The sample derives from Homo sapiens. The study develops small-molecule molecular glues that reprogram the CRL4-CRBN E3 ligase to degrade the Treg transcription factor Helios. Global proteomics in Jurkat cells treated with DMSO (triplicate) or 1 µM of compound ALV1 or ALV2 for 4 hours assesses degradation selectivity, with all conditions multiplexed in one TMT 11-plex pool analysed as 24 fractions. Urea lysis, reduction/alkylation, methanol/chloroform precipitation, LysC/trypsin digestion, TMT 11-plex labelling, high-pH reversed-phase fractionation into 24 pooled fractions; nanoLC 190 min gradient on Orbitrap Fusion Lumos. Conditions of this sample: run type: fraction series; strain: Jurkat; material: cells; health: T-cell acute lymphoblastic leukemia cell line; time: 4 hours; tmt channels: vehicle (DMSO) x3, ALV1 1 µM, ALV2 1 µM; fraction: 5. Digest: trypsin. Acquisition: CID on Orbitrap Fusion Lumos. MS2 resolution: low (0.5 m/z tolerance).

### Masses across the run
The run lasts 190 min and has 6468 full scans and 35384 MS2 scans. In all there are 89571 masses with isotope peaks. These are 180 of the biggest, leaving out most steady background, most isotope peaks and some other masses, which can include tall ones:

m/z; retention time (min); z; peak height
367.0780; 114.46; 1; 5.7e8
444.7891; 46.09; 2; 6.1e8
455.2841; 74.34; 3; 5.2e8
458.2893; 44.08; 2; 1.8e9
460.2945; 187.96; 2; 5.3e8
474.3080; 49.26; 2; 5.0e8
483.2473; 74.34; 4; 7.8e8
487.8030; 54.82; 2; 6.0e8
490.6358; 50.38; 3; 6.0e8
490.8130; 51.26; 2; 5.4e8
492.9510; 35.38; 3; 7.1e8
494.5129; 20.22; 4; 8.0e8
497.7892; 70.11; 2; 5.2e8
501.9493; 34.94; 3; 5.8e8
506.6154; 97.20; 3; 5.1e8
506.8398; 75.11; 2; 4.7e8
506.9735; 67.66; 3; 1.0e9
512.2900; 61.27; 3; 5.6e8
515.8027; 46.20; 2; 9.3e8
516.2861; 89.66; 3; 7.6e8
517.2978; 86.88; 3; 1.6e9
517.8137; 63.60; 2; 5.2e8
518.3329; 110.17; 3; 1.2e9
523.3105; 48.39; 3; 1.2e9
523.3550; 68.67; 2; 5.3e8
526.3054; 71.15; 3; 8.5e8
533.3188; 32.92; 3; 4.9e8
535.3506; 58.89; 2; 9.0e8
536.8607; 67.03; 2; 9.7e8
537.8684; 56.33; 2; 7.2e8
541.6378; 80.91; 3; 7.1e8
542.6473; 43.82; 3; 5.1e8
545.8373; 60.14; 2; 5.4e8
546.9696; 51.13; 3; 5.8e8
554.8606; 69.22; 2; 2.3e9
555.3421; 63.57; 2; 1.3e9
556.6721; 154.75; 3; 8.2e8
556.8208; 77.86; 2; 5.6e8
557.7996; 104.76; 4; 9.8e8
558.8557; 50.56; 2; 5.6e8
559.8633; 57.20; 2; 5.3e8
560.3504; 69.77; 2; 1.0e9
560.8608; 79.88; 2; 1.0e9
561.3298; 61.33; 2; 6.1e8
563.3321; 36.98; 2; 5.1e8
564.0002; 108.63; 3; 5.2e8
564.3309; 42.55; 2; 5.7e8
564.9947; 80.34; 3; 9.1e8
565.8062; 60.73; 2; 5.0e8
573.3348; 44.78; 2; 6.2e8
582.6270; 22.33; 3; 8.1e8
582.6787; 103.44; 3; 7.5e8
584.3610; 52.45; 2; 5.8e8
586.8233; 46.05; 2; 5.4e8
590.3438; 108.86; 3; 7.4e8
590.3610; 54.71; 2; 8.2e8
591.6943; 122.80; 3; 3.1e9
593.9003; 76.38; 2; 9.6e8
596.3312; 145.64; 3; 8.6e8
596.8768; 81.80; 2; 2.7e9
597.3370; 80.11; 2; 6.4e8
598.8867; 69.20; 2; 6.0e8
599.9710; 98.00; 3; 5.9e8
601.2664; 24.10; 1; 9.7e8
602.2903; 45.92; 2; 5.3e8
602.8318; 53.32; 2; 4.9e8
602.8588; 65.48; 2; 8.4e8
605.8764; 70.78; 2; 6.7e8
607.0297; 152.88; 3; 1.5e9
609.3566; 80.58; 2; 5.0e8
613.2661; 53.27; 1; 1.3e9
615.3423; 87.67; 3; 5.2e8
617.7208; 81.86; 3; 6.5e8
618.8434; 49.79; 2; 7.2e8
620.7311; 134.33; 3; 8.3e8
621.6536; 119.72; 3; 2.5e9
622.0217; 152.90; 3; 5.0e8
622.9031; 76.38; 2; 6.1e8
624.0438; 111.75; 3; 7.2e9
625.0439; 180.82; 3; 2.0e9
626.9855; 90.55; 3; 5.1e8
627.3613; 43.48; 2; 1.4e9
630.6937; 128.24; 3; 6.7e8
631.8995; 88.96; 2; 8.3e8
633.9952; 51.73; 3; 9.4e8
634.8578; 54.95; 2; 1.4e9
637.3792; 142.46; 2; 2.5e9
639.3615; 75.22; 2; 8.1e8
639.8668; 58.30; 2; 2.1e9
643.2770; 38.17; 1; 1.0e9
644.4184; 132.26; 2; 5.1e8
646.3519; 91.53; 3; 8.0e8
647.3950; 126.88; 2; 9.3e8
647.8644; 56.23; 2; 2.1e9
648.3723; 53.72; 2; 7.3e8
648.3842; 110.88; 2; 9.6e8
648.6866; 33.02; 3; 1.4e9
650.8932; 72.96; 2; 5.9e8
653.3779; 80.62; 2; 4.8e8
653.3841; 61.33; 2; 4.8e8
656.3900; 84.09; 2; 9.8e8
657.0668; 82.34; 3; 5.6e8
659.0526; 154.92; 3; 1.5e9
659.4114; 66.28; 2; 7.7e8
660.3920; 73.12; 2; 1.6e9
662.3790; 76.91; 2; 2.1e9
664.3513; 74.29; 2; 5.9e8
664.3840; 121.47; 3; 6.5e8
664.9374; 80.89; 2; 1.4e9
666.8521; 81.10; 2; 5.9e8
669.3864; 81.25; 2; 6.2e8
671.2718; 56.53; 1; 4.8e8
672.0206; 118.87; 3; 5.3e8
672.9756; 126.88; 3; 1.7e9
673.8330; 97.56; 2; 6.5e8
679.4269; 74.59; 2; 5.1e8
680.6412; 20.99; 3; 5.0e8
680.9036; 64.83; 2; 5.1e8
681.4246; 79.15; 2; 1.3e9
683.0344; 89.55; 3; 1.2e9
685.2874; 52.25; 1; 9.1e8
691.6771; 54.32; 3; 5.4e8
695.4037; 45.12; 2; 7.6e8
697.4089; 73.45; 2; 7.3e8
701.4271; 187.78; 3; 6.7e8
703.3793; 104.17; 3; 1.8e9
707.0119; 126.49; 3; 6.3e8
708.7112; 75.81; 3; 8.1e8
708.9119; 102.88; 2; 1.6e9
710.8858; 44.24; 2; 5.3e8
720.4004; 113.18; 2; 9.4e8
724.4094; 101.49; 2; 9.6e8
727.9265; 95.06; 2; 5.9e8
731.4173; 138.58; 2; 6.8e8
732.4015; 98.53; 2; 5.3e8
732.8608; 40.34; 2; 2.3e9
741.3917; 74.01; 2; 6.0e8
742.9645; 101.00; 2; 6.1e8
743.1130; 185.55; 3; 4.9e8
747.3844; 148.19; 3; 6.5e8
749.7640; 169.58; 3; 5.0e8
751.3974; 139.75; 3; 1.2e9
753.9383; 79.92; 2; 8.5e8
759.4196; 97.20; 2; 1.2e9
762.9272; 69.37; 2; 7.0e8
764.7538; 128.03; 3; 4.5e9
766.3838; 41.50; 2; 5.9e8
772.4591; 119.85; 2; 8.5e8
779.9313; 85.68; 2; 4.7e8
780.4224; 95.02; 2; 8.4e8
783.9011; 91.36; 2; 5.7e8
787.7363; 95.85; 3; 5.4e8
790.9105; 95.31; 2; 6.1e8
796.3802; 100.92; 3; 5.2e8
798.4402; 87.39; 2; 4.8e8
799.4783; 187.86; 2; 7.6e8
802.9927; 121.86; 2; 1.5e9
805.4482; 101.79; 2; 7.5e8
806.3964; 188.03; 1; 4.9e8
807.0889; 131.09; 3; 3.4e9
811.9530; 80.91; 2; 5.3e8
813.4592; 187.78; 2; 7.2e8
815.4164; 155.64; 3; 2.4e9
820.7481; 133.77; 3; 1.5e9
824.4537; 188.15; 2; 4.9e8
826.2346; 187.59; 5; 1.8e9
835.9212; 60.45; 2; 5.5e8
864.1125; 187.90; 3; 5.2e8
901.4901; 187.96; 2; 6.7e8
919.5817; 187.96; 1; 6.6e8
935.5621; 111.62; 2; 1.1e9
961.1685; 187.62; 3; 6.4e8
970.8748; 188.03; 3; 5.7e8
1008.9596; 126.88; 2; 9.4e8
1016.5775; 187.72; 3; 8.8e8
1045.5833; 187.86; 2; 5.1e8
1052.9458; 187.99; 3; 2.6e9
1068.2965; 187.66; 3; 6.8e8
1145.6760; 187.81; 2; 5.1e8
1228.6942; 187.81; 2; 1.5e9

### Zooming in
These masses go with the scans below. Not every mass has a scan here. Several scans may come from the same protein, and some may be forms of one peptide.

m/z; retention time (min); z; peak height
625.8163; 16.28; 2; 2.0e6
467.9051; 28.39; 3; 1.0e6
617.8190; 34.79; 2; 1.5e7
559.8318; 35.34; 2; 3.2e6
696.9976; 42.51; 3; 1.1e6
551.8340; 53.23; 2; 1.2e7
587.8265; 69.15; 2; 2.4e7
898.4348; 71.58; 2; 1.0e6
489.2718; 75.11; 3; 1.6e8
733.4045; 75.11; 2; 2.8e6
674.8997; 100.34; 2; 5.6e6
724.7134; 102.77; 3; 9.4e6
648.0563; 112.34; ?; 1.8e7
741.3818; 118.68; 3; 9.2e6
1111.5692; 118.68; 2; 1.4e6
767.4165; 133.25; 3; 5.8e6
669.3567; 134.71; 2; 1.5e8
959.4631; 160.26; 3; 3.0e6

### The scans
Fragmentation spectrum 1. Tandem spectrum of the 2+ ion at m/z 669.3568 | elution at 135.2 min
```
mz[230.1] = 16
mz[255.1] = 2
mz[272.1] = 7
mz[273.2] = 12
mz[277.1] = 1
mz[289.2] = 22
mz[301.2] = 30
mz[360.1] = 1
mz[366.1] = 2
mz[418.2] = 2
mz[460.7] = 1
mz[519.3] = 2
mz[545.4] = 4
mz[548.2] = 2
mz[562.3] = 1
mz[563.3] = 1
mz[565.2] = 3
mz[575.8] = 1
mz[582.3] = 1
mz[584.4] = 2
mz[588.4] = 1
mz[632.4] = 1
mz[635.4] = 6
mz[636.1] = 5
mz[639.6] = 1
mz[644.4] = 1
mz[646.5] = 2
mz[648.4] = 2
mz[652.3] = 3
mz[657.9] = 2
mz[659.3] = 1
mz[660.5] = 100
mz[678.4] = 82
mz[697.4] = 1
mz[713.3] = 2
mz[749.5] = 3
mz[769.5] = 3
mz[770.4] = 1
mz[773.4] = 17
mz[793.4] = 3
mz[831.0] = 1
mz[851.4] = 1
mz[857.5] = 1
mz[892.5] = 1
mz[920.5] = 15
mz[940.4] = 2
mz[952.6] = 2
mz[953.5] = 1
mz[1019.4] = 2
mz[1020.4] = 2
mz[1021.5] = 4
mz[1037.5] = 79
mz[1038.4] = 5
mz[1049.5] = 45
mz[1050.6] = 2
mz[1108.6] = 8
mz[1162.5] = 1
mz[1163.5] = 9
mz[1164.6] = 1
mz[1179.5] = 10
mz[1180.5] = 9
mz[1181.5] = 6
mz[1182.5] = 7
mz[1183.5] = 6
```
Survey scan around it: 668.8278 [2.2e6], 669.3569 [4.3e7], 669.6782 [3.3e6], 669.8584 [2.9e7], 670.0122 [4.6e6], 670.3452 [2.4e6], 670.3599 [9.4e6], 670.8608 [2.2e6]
First choice: [TMT6plex]-APFDLFENR [99%]
Source protein: Heat shock protein HSP 90-alpha (HSP90AA1, P07900)
Fragment ions: [(289.2, "y2"), (565.2, "y4"), (678.4, "y5"), (793.4, "y6"), (940.4, "y7"), (1037.5, "y8"), (519.3, "y8++"), (301.2, "b1"), (545.4, "b3"), (773.4, "b5"), (920.5, "b6"), (1049.5, "b7"), (1163.5, "b8"), (272.1, "y2-NH3"), (1019.4, "y8-H2O"), (273.2, "a1"), (1021.5, "a7"), (660.5, "prec-H2O++"), (1020.4, "y8-H2O isotope"), (1038.4, "y8 isotope"), (1050.6, "b7 isotope"), (1164.6, "b8 isotope")]

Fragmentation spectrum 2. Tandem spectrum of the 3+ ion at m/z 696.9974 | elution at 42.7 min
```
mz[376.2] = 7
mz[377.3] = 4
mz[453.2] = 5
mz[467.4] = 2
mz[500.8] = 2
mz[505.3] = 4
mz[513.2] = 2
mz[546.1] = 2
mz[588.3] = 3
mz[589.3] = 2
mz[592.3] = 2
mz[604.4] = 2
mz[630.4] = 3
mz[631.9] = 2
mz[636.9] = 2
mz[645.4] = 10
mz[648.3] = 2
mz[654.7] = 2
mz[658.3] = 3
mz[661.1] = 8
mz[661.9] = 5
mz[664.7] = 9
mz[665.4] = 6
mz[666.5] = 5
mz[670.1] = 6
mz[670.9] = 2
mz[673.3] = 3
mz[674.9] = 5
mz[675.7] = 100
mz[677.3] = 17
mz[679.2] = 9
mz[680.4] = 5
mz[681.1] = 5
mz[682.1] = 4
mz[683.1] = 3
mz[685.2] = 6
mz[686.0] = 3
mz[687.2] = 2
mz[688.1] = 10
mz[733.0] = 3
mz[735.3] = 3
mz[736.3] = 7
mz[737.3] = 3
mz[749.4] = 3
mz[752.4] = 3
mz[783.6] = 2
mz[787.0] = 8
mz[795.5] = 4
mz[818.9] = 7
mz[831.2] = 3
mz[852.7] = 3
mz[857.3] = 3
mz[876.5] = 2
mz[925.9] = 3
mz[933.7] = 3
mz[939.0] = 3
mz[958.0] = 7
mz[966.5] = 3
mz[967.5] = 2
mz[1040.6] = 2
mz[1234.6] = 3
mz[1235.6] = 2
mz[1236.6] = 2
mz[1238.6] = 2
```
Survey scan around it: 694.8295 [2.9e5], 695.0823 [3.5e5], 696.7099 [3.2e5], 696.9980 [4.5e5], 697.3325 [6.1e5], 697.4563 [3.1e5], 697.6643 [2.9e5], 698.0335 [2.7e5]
First choice: not identified

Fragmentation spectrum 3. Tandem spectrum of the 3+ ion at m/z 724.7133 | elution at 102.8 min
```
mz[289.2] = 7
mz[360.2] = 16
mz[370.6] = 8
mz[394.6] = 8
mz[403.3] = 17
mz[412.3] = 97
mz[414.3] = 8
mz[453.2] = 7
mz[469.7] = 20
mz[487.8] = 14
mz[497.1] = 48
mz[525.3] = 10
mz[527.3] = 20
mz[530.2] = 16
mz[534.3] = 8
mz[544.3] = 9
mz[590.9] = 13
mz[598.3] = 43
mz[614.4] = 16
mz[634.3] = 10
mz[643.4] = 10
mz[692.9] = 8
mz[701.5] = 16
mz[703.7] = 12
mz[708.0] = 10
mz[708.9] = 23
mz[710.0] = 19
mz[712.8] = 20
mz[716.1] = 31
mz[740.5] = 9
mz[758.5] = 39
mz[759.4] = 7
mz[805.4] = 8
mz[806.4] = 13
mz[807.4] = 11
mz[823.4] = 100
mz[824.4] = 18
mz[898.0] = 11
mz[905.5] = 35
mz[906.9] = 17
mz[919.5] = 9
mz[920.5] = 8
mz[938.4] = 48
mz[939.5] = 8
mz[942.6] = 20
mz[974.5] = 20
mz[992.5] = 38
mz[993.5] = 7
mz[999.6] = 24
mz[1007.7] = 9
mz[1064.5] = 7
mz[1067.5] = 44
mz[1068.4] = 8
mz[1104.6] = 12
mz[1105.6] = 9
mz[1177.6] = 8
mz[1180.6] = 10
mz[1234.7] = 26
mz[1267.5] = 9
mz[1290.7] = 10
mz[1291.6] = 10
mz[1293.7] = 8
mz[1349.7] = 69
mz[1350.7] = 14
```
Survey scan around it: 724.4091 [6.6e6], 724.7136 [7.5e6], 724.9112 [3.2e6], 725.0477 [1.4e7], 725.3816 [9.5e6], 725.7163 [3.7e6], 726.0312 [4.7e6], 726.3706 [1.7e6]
First choice: [TMT6plex]-ALLSSGFSLEDPQTHANR [99%]
Source protein: Heat shock protein HSP 90-alpha (HSP90AA1, P07900)
Fragment ions: [(289.2, "y2"), (360.2, "y3"), (497.1, "y4"), (598.3, "y5"), (823.4, "y7"), (412.3, "y7++"), (938.4, "y8"), (469.7, "y8++"), (1067.5, "y9"), (534.3, "y9++"), (1180.6, "y10"), (590.9, "y10++"), (394.6, "y10+++"), (1267.5, "y11"), (634.3, "y11++"), (708.0, "y12++"), (414.3, "b2"), (527.3, "b3"), (614.4, "b4"), (701.5, "b5"), (758.5, "b6"), (905.5, "b7"), (453.2, "b7++"), (992.5, "b8"), (1234.7, "b10"), (1349.7, "b11"), (906.9, "b15++"), (942.6, "b16++"), (999.6, "b17++"), (805.4, "y7-H2O"), (806.4, "y7-NH3"), (525.3, "y9-H2O++"), (740.5, "b6-H2O"), (974.5, "b8-H2O"), (544.3, "b9-H2O++"), (898.0, "b15-H2O++"), (759.4, "b6 isotope"), (824.4, "y7 isotope"), (939.5, "y8 isotope"), (993.5, "b8 isotope"), (1068.4, "y9 isotope"), (1350.7, "b11 isotope")]

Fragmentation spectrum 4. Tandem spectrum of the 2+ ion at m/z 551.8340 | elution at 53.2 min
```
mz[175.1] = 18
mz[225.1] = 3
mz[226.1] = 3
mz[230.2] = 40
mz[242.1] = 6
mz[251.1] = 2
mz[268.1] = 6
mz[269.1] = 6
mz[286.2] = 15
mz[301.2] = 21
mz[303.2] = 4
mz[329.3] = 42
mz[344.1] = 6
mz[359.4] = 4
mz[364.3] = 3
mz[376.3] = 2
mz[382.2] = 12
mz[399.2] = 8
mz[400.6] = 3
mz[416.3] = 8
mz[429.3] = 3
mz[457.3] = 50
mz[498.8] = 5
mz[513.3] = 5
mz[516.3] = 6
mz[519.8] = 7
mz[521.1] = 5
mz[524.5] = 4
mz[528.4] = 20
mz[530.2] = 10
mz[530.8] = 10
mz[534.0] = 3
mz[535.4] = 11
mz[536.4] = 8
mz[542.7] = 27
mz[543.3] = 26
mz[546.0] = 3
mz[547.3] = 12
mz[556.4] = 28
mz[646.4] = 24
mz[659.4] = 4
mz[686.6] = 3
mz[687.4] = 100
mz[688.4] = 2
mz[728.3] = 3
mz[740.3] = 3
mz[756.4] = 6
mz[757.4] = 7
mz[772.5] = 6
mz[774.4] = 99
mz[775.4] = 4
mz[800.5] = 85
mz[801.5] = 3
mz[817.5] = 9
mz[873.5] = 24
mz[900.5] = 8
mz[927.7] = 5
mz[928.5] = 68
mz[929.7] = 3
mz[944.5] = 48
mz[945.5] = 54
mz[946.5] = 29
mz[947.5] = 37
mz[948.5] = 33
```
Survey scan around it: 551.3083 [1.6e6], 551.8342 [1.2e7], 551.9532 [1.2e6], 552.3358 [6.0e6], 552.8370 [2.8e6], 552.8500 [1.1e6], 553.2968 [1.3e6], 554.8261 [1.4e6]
First choice: [TMT6plex]-VQVMLQR [99%]
Source protein: Capping protein, Arp2/3 and myosin-I linker protein 2 (CARMIL2, Q6F5E8)
Fragment ions: [(175.1, "y1"), (303.2, "y2"), (416.3, "y3"), (547.3, "y4"), (646.4, "y5"), (774.4, "y6"), (329.3, "b1"), (457.3, "b2"), (556.4, "b3"), (687.4, "b4"), (800.5, "b5"), (928.5, "b6"), (286.2, "y2-NH3"), (399.2, "y3-NH3"), (530.2, "y4-NH3"), (756.4, "y6-H2O"), (757.4, "y6-NH3"), (301.2, "a1"), (429.3, "a2"), (528.4, "a3"), (659.4, "a4"), (772.5, "a5"), (900.5, "a6"), (542.7, "prec-H2O++"), (688.4, "b4 isotope"), (775.4, "y6 isotope"), (801.5, "b5 isotope"), (929.7, "b6 isotope")]

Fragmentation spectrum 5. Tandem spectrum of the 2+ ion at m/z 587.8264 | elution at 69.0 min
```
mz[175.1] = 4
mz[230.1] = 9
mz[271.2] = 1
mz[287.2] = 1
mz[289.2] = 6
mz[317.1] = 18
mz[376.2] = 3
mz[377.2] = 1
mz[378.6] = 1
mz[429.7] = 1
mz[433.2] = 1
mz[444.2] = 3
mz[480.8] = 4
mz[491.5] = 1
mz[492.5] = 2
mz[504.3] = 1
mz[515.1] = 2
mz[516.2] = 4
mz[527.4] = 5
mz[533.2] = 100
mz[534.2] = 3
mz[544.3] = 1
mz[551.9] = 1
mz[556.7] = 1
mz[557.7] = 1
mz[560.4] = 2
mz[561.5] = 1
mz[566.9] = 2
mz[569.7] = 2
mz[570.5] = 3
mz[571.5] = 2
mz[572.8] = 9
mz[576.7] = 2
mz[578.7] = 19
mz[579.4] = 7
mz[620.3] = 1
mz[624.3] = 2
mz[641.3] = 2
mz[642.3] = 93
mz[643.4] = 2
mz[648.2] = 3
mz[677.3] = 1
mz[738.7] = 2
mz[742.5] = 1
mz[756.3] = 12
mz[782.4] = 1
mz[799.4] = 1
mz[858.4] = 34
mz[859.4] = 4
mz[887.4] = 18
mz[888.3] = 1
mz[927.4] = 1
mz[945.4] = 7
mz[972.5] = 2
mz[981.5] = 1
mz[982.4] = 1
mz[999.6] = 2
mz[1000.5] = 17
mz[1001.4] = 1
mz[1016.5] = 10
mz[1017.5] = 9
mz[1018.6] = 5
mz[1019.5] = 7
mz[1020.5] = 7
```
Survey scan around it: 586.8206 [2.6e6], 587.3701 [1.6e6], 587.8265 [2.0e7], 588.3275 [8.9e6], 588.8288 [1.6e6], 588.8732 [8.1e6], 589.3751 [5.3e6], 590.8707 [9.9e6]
First choice: [TMT6plex]-SPLDNMIR [99%]
Source protein: Transcription factor ETV6 (ETV6, P41212)
Fragment ions: [(175.1, "y1"), (533.2, "y4"), (648.2, "y5"), (858.4, "y7"), (317.1, "b1"), (527.4, "b3"), (642.3, "b4"), (756.3, "b5"), (887.4, "b6"), (1000.5, "b7"), (516.2, "y4-NH3"), (289.2, "a1"), (578.7, "prec-H2O++"), (534.2, "y4 isotope"), (643.4, "b4 isotope"), (888.3, "b6 isotope"), (1001.4, "b7 isotope")]

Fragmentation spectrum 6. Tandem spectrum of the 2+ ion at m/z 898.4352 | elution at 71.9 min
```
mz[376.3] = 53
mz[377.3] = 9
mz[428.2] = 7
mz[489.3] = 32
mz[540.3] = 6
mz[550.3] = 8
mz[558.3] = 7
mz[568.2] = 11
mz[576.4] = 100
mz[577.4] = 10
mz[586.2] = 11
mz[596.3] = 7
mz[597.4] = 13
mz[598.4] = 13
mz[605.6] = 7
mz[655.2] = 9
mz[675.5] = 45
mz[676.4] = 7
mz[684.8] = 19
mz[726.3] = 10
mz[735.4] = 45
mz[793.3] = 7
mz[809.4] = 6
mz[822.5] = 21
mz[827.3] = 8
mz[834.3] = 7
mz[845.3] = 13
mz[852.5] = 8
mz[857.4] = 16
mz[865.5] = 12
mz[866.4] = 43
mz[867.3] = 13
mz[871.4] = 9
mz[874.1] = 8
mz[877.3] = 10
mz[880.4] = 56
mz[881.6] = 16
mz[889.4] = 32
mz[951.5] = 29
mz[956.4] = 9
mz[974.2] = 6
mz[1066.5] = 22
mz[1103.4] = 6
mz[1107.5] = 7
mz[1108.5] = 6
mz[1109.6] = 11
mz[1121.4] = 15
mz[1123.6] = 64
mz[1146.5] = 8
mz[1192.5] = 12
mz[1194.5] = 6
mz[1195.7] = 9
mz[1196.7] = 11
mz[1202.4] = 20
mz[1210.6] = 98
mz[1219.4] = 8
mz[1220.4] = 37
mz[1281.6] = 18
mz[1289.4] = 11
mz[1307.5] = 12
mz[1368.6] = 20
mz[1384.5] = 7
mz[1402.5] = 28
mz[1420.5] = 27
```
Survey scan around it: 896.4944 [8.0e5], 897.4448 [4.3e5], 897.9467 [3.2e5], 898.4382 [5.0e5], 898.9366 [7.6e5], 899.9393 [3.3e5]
First choice: YYTSASGDEM[Oxidation]VSLK[TMT6plex] [99%]
Source protein: Heat shock protein HSP 90-alpha (HSP90AA1, P07900)
Fragment ions: [(376.3, "y1"), (489.3, "y2"), (576.4, "y3"), (675.5, "y4"), (822.5, "y5"), (951.5, "y6"), (1066.5, "y7"), (1123.6, "y8"), (1210.6, "y9"), (605.6, "y9++"), (1281.6, "y10"), (1368.6, "y11"), (684.8, "y11++"), (735.4, "y12++"), (428.2, "b3"), (586.2, "b5"), (845.3, "b8"), (974.2, "b9"), (1121.4, "b10"), (1220.4, "b11"), (1307.5, "b12"), (1420.5, "b13"), (1192.5, "y9-H2O"), (726.3, "y12-H2O++"), (568.2, "b5-H2O"), (655.2, "b6-H2O"), (827.3, "b8-H2O"), (956.4, "b9-H2O"), (1103.4, "b10-H2O"), (1202.4, "b11-H2O"), (1289.4, "b12-H2O"), (1402.5, "b13-H2O"), (889.4, "prec-H2O++"), (377.3, "y1 isotope"), (577.4, "y3 isotope"), (676.4, "y4 isotope")]

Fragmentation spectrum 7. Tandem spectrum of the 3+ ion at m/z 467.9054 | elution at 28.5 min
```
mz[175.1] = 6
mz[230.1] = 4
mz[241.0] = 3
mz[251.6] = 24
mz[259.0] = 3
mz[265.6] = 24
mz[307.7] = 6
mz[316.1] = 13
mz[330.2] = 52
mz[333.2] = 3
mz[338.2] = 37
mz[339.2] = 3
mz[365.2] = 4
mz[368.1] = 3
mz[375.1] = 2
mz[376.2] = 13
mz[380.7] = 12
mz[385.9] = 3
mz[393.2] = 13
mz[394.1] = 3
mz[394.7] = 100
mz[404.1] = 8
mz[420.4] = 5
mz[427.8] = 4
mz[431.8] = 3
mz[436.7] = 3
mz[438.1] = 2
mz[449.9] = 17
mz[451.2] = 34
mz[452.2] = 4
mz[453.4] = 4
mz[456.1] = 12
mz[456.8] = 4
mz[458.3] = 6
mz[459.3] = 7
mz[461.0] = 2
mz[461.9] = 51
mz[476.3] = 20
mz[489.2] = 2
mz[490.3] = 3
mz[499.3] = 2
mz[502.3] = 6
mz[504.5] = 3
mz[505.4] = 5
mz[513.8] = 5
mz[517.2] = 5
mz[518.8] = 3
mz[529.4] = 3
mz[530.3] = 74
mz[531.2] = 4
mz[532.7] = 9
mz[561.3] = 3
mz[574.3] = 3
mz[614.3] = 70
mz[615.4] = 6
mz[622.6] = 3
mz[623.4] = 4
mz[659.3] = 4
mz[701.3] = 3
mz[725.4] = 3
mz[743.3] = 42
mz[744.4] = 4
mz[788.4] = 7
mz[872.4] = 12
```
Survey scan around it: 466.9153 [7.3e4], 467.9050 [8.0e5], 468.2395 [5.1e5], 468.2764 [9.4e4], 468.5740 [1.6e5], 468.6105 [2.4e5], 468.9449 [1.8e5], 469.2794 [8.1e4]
First choice: [TMT6plex]-YHEEYLYR [99%]
Source protein: UDP-N-acetylglucosamine transferase subunit ALG13 (ALG13, Q9NP73)
Fragment ions: [(175.1, "y1"), (338.2, "y2"), (451.2, "y3"), (307.7, "y4++"), (743.3, "y5"), (872.4, "y6"), (436.7, "y6++"), (505.4, "y7++"), (393.2, "b1"), (530.3, "b2"), (265.6, "b2++"), (659.3, "b3"), (330.2, "b3++"), (788.4, "b4"), (394.7, "b4++"), (476.3, "b5++"), (532.7, "b6++"), (365.2, "a1"), (502.3, "a2"), (614.3, "y4 or b7++"), (461.9, "prec-H2O+++"), (394.1, "b1 isotope"), (452.2, "y3 isotope"), (531.2, "b2 isotope"), (744.4, "y5 isotope")]

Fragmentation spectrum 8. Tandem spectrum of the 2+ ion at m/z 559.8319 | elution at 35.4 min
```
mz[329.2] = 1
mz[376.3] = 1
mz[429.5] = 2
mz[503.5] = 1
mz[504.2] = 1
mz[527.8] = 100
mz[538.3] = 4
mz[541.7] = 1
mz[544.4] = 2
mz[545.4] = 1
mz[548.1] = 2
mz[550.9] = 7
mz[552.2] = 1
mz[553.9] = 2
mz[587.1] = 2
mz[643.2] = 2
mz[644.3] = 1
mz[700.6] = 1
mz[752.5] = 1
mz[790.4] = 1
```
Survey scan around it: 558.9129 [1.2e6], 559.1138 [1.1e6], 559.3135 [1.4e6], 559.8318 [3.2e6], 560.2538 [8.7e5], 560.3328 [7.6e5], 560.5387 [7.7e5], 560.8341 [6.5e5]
First choice: [TMT6plex]-VQVM[Oxidation]LQR [60%]; or anything else [40%]
Source protein: Capping protein, Arp2/3 and myosin-I linker protein 2 (CARMIL2, Q6F5E8), if the peptide is right
Fragment ions: [(538.3, "b3-H2O"), (550.9, "prec-H2O++")]

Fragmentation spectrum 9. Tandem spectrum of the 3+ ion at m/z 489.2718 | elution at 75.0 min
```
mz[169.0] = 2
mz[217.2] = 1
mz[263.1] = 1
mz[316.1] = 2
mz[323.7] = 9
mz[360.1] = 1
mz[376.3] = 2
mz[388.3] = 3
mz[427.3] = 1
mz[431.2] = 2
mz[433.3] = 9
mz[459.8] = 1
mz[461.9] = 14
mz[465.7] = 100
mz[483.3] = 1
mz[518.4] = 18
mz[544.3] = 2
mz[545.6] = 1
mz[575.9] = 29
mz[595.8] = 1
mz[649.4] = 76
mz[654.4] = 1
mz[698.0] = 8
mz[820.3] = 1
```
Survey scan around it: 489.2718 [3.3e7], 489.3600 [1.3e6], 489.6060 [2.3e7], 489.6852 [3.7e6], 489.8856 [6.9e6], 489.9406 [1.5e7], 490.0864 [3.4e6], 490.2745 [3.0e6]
First choice: APFDLFENRK[TMT6plex] [99%]
Source protein: Heat shock protein HSP 90-alpha (HSP90AA1, P07900)
Fragment ions: [(376.3, "y1"), (323.7, "y3++"), (388.3, "y4++"), (461.9, "y5++"), (518.4, "y6++"), (575.9, "y7++"), (649.4, "y8++"), (433.3, "y8+++"), (698.0, "y9++"), (465.7, "y9+++"), (169.0, "b2"), (316.1, "b3"), (431.2, "b4"), (544.3, "b5")]

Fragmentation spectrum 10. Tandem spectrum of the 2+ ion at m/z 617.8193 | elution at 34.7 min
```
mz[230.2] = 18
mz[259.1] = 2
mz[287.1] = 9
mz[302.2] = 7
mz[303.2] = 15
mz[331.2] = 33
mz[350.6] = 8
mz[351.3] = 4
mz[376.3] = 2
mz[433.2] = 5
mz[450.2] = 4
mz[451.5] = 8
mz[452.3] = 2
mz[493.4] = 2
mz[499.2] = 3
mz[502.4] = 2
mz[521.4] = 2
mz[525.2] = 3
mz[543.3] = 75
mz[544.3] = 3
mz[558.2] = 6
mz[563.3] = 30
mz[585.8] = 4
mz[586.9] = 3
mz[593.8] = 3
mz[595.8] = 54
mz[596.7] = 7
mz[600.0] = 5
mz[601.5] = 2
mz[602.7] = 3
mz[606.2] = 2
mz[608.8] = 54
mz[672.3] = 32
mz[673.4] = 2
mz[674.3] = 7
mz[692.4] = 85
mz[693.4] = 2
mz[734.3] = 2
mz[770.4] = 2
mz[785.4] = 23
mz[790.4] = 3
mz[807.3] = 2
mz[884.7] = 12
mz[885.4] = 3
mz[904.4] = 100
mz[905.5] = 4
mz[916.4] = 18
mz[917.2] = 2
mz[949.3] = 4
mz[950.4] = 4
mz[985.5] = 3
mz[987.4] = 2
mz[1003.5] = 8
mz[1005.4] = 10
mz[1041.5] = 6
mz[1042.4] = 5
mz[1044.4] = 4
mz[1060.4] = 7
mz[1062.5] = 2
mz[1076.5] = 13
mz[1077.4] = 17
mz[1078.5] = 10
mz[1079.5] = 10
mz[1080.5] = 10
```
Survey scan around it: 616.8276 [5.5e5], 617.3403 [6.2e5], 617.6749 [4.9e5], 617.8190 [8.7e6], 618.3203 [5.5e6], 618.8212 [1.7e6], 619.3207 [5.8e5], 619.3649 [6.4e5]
First choice: [TMT6plex]-TPDEIMSGR [99%]
Source protein: Transcription factor ETV6 (ETV6, P41212)
Fragment ions: [(450.2, "y4"), (563.3, "y5"), (692.4, "y6"), (807.3, "y7"), (904.4, "y8"), (331.2, "b1"), (543.3, "b3"), (672.3, "b4"), (785.4, "b5"), (916.4, "b6"), (1003.5, "b7"), (1060.4, "b8"), (302.2, "y3-NH3"), (433.2, "y4-NH3"), (674.3, "y6-H2O"), (790.4, "y7-NH3"), (525.2, "b3-H2O"), (985.5, "b7-H2O"), (303.2, "a1"), (608.8, "prec-H2O++"), (544.3, "b3 isotope"), (673.4, "b4 isotope"), (693.4, "y6 isotope"), (905.5, "y8 isotope")]

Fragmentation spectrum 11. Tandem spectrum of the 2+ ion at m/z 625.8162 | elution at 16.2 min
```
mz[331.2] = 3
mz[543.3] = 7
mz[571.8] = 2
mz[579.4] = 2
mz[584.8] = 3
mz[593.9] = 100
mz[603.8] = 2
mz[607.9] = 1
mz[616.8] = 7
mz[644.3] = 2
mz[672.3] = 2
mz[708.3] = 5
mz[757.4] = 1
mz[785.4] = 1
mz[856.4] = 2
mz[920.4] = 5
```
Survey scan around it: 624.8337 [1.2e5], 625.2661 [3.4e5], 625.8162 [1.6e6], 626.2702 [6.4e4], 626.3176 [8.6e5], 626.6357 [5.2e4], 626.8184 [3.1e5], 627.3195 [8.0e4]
Against scan 10, the neutral mass is about 15.99 Da heavier. The peaks in common include that scan's b1, b3, b4 and b5. Moved by the same mass: that scan's y6 to 708.3, y8 to 920.4.
First choice: [TMT6plex]-TPDEIM[Oxidation]SGR [99%]
Source protein: Transcription factor ETV6 (ETV6, P41212)
Fragment ions: [(708.3, "y6"), (920.4, "y8"), (331.2, "b1"), (543.3, "b3"), (672.3, "b4"), (785.4, "b5"), (644.3, "a4"), (616.8, "prec-H2O++")]

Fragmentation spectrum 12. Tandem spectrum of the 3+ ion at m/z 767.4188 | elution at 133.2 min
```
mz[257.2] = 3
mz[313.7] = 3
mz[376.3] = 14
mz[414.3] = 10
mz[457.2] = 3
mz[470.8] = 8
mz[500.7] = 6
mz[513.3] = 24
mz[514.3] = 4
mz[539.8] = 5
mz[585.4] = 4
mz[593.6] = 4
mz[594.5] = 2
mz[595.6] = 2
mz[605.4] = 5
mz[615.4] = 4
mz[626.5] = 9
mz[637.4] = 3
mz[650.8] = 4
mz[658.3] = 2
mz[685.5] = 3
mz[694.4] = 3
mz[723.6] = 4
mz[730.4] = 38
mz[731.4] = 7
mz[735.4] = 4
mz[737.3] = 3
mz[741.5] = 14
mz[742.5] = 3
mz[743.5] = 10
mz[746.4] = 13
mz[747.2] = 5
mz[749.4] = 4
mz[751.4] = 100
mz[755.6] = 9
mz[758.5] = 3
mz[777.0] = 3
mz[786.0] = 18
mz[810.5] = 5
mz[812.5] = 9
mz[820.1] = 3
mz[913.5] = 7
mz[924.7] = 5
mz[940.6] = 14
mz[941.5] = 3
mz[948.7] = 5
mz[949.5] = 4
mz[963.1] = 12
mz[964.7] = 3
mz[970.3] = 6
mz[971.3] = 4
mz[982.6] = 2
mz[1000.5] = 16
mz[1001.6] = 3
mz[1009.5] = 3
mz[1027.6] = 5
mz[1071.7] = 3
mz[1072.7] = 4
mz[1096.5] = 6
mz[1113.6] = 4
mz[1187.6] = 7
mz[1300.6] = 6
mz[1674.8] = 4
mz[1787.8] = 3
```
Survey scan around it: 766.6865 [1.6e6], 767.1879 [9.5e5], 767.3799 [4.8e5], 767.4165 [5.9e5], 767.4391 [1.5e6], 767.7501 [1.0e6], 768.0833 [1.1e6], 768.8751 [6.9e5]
First choice: [TMT6plex]-TGNLDPLSC[Carbamidomethyl]ISTADLHK[TMT6plex] [99%]
Source protein: Mediator of RNA polymerase II transcription subunit 13 (MED13, Q9UHV7)
Fragment ions: [(376.3, "y1"), (513.3, "y2"), (257.2, "y2++"), (626.5, "y3"), (313.7, "y3++"), (741.5, "y4"), (812.5, "y5"), (913.5, "y6"), (1000.5, "y7"), (1113.6, "y8"), (637.4, "y9++"), (786.0, "y12++"), (615.4, "b4"), (730.4, "b5"), (414.3, "b6++"), (940.6, "b7"), (470.8, "b7++"), (1027.6, "b8"), (1187.6, "b9"), (1300.6, "b10"), (650.8, "b10++"), (694.4, "b11++"), (1674.8, "b14"), (1787.8, "b15"), (963.1, "b16++"), (982.6, "y7-H2O"), (777.0, "y12-H2O++"), (810.5, "b6-NH3"), (585.4, "b9-H2O++"), (685.5, "b11-H2O++"), (731.4, "b5 isotope"), (742.5, "y4 isotope"), (941.5, "b7 isotope"), (1001.6, "y7 isotope")]

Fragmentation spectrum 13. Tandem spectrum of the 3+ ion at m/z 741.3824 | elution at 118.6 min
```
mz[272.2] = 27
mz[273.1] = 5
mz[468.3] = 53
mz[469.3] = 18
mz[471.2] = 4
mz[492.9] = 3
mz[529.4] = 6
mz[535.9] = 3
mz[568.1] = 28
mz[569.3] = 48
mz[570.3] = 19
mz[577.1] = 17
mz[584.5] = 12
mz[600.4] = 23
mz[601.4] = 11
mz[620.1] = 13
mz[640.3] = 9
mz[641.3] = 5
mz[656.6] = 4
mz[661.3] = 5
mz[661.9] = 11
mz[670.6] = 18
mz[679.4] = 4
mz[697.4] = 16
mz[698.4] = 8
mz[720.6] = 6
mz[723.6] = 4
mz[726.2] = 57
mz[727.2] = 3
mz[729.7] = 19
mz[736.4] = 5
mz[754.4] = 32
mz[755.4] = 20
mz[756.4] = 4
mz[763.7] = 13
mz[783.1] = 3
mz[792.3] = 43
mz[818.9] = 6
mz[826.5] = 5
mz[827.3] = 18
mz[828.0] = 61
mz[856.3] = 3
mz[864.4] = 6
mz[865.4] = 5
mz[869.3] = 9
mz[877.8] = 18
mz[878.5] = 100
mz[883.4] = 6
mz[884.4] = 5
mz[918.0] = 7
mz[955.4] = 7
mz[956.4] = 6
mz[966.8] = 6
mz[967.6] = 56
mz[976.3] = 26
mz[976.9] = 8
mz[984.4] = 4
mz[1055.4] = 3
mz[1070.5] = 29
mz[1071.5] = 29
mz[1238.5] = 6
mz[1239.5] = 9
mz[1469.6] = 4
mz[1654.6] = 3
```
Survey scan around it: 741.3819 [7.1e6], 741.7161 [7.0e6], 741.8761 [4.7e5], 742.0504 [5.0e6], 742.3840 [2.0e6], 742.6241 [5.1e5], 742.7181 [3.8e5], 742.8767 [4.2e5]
First choice: [TMT6plex]-LWAPEEDPATEGGATPVPR [99%]
Source protein: Capping protein, Arp2/3 and myosin-I linker protein 2 (CARMIL2, Q6F5E8)
Fragment ions: [(272.2, "y2"), (468.3, "y4"), (569.3, "y5"), (640.3, "y6"), (754.4, "y8"), (883.4, "y9"), (984.4, "y10"), (492.9, "y10++"), (1055.4, "y11"), (577.1, "y12++"), (529.4, "b2"), (600.4, "b3"), (826.5, "b5"), (955.4, "b6"), (1070.5, "b7"), (584.5, "b8++"), (1238.5, "b9"), (620.1, "b9++"), (670.6, "b10++"), (792.3, "b13++"), (827.3, "b14++"), (877.8, "b15++"), (976.3, "b17++"), (736.4, "y8-H2O"), (661.3, "b10-H2O++"), (726.2, "b11-H2O++"), (697.4, "y7 or b4"), (763.7, "y15++ or b12++"), (469.3, "y4 isotope"), (570.3, "y5 isotope"), (601.4, "b3 isotope"), (641.3, "y6 isotope"), (755.4, "y8 isotope"), (884.4, "y9 isotope")]

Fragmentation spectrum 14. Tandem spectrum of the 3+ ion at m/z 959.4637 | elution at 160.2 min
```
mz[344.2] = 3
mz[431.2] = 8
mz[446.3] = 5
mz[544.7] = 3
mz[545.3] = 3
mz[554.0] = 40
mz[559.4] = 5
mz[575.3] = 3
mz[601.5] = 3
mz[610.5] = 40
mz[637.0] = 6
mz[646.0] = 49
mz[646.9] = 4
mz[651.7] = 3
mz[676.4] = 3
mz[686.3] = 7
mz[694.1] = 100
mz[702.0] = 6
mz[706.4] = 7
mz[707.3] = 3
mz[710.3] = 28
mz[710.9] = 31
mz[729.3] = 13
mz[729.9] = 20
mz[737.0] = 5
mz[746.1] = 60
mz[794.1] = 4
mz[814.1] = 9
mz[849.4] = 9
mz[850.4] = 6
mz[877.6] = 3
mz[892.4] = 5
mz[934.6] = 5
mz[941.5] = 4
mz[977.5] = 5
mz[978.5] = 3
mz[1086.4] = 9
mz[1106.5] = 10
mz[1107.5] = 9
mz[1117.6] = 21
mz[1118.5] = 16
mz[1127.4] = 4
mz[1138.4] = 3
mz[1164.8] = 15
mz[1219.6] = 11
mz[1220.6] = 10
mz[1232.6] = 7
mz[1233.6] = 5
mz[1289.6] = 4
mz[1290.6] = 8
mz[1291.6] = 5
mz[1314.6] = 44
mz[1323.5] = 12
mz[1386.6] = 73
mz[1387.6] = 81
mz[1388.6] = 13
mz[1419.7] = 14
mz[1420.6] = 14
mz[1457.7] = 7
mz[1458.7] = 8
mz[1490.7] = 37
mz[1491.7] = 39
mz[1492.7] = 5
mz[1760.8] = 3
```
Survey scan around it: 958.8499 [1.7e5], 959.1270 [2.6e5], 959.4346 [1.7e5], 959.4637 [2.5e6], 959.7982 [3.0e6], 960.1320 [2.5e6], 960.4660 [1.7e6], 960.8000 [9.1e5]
First choice: [TMT6plex]-NSPGTYQELAEAPGDPQWMETIGR [99%]
Source protein: Carabin (TBC1D10C, Q8IV04)
Fragment ions: [(446.3, "y4"), (575.3, "y5"), (706.4, "y6"), (892.4, "y7"), (1117.6, "y9"), (559.4, "y9++"), (1232.6, "y10"), (1289.6, "y11"), (1386.6, "y12"), (694.1, "y12++"), (1457.7, "y13"), (729.3, "y13++"), (344.2, "b1"), (431.2, "b2"), (686.3, "b5"), (849.4, "b6"), (977.5, "b7"), (1106.5, "b8"), (554.0, "b8++"), (1219.6, "b9"), (610.5, "b9++"), (1290.6, "b10"), (646.0, "b10++"), (1419.7, "b11"), (710.3, "b11++"), (1490.7, "b12"), (746.1, "b12++"), (1086.4, "b18++"), (1323.5, "b22++"), (941.5, "y17-H2O++"), (737.0, "b12-H2O++"), (814.1, "b14-H2O++"), (707.3, "y6 isotope"), (850.4, "b6 isotope"), (978.5, "b7 isotope"), (1107.5, "b8 isotope"), (1118.5, "y9 isotope"), (1220.6, "b9 isotope"), (1233.6, "y10 isotope"), (1291.6, "b10 isotope"), (1420.6, "b11 isotope"), (1491.7, "b12 isotope")]

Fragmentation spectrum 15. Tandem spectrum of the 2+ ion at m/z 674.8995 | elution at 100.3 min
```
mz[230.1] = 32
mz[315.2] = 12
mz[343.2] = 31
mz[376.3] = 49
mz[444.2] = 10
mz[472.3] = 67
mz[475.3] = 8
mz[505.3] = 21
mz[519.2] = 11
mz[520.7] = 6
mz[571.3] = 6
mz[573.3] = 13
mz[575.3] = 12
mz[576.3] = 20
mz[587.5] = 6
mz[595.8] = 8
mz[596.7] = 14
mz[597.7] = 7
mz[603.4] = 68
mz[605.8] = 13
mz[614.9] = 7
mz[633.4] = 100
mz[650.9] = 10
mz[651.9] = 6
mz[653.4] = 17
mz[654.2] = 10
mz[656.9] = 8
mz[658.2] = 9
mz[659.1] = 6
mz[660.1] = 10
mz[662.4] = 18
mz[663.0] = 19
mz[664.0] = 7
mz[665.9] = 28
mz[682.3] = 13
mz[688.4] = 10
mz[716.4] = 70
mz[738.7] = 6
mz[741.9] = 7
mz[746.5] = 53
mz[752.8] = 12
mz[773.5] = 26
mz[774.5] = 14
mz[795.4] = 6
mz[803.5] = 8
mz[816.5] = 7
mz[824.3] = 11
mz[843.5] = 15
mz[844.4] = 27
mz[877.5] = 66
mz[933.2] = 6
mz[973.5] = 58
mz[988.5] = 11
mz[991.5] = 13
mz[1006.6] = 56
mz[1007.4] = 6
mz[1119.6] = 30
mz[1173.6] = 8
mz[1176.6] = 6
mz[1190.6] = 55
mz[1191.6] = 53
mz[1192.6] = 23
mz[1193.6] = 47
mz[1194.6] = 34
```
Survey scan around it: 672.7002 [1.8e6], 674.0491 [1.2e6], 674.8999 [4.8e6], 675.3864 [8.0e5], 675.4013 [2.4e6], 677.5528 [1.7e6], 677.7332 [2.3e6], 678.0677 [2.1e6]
First choice: [TMT6plex]-LEMLGAEK[TMT6plex] [99%]
Source protein: Mediator of RNA polymerase II transcription subunit 20 (MED20, Q9H944)
Fragment ions: [(376.3, "y1"), (505.3, "y2"), (576.3, "y3"), (633.4, "y4"), (746.5, "y5"), (877.5, "y6"), (1006.6, "y7"), (343.2, "b1"), (472.3, "b2"), (603.4, "b3"), (716.4, "b4"), (773.5, "b5"), (844.4, "b6"), (973.5, "b7"), (988.5, "y7-H2O"), (315.2, "a1"), (444.2, "a2"), (575.3, "a3"), (688.4, "a4"), (816.5, "a6"), (665.9, "prec-H2O++"), (774.5, "b5 isotope"), (1007.4, "y7 isotope")]

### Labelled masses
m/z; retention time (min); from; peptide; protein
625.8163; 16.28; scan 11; [TMT6plex]-TPDEIM[Oxidation]SGR; ETV6
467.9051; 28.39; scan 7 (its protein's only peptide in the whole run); [TMT6plex]-YHEEYLYR; ALG13 (rests on one peptide)
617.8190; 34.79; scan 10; [TMT6plex]-TPDEIMSGR; ETV6
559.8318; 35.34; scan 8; [TMT6plex]-VQVM[Oxidation]LQR (uncertain); CARMIL2, if the peptide is right
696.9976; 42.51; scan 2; unassigned; -
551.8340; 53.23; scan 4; [TMT6plex]-VQVMLQR; CARMIL2
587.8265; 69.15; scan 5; [TMT6plex]-SPLDNMIR; ETV6
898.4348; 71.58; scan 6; YYTSASGDEM[Oxidation]VSLK[TMT6plex]; HSP90AA1
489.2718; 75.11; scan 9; APFDLFENRK[TMT6plex]; HSP90AA1
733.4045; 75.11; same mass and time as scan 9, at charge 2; APFDLFENRK[TMT6plex]; HSP90AA1
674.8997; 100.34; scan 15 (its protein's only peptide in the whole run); [TMT6plex]-LEMLGAEK[TMT6plex]; MED20 (rests on one peptide)
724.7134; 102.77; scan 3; [TMT6plex]-ALLSSGFSLEDPQTHANR; HSP90AA1
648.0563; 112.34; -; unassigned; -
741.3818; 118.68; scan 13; [TMT6plex]-LWAPEEDPATEGGATPVPR; CARMIL2
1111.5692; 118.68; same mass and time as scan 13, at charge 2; [TMT6plex]-LWAPEEDPATEGGATPVPR; CARMIL2
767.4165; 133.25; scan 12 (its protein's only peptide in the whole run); [TMT6plex]-TGNLDPLSC[Carbamidomethyl]ISTADLHK[TMT6plex]; MED13 (rests on one peptide)
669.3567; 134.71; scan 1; [TMT6plex]-APFDLFENR; HSP90AA1
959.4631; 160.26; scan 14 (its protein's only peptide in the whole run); [TMT6plex]-NSPGTYQELAEAPGDPQWMETIGR; TBC1D10C (rests on one peptide)

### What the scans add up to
- Scans 1, 3, 6 and 9: 4 peptides of Heat shock protein HSP 90-alpha (HSP90AA1, P07900). These scans cover residues 347-356, 465-478 and 670-687 of its 732 residues.
- Scans 4 and 13: 2 peptides of Capping protein, Arp2/3 and myosin-I linker protein 2 (CARMIL2, Q6F5E8). These scans cover residues 1074-1092 and 1213-1219 of its 1435 residues. Scan 8 may belong here too.
- Scans 5, 10 and 11: 2 peptides of Transcription factor ETV6 (ETV6, P41212). These scans cover residues 203-210 and 422-430 of its 452 residues.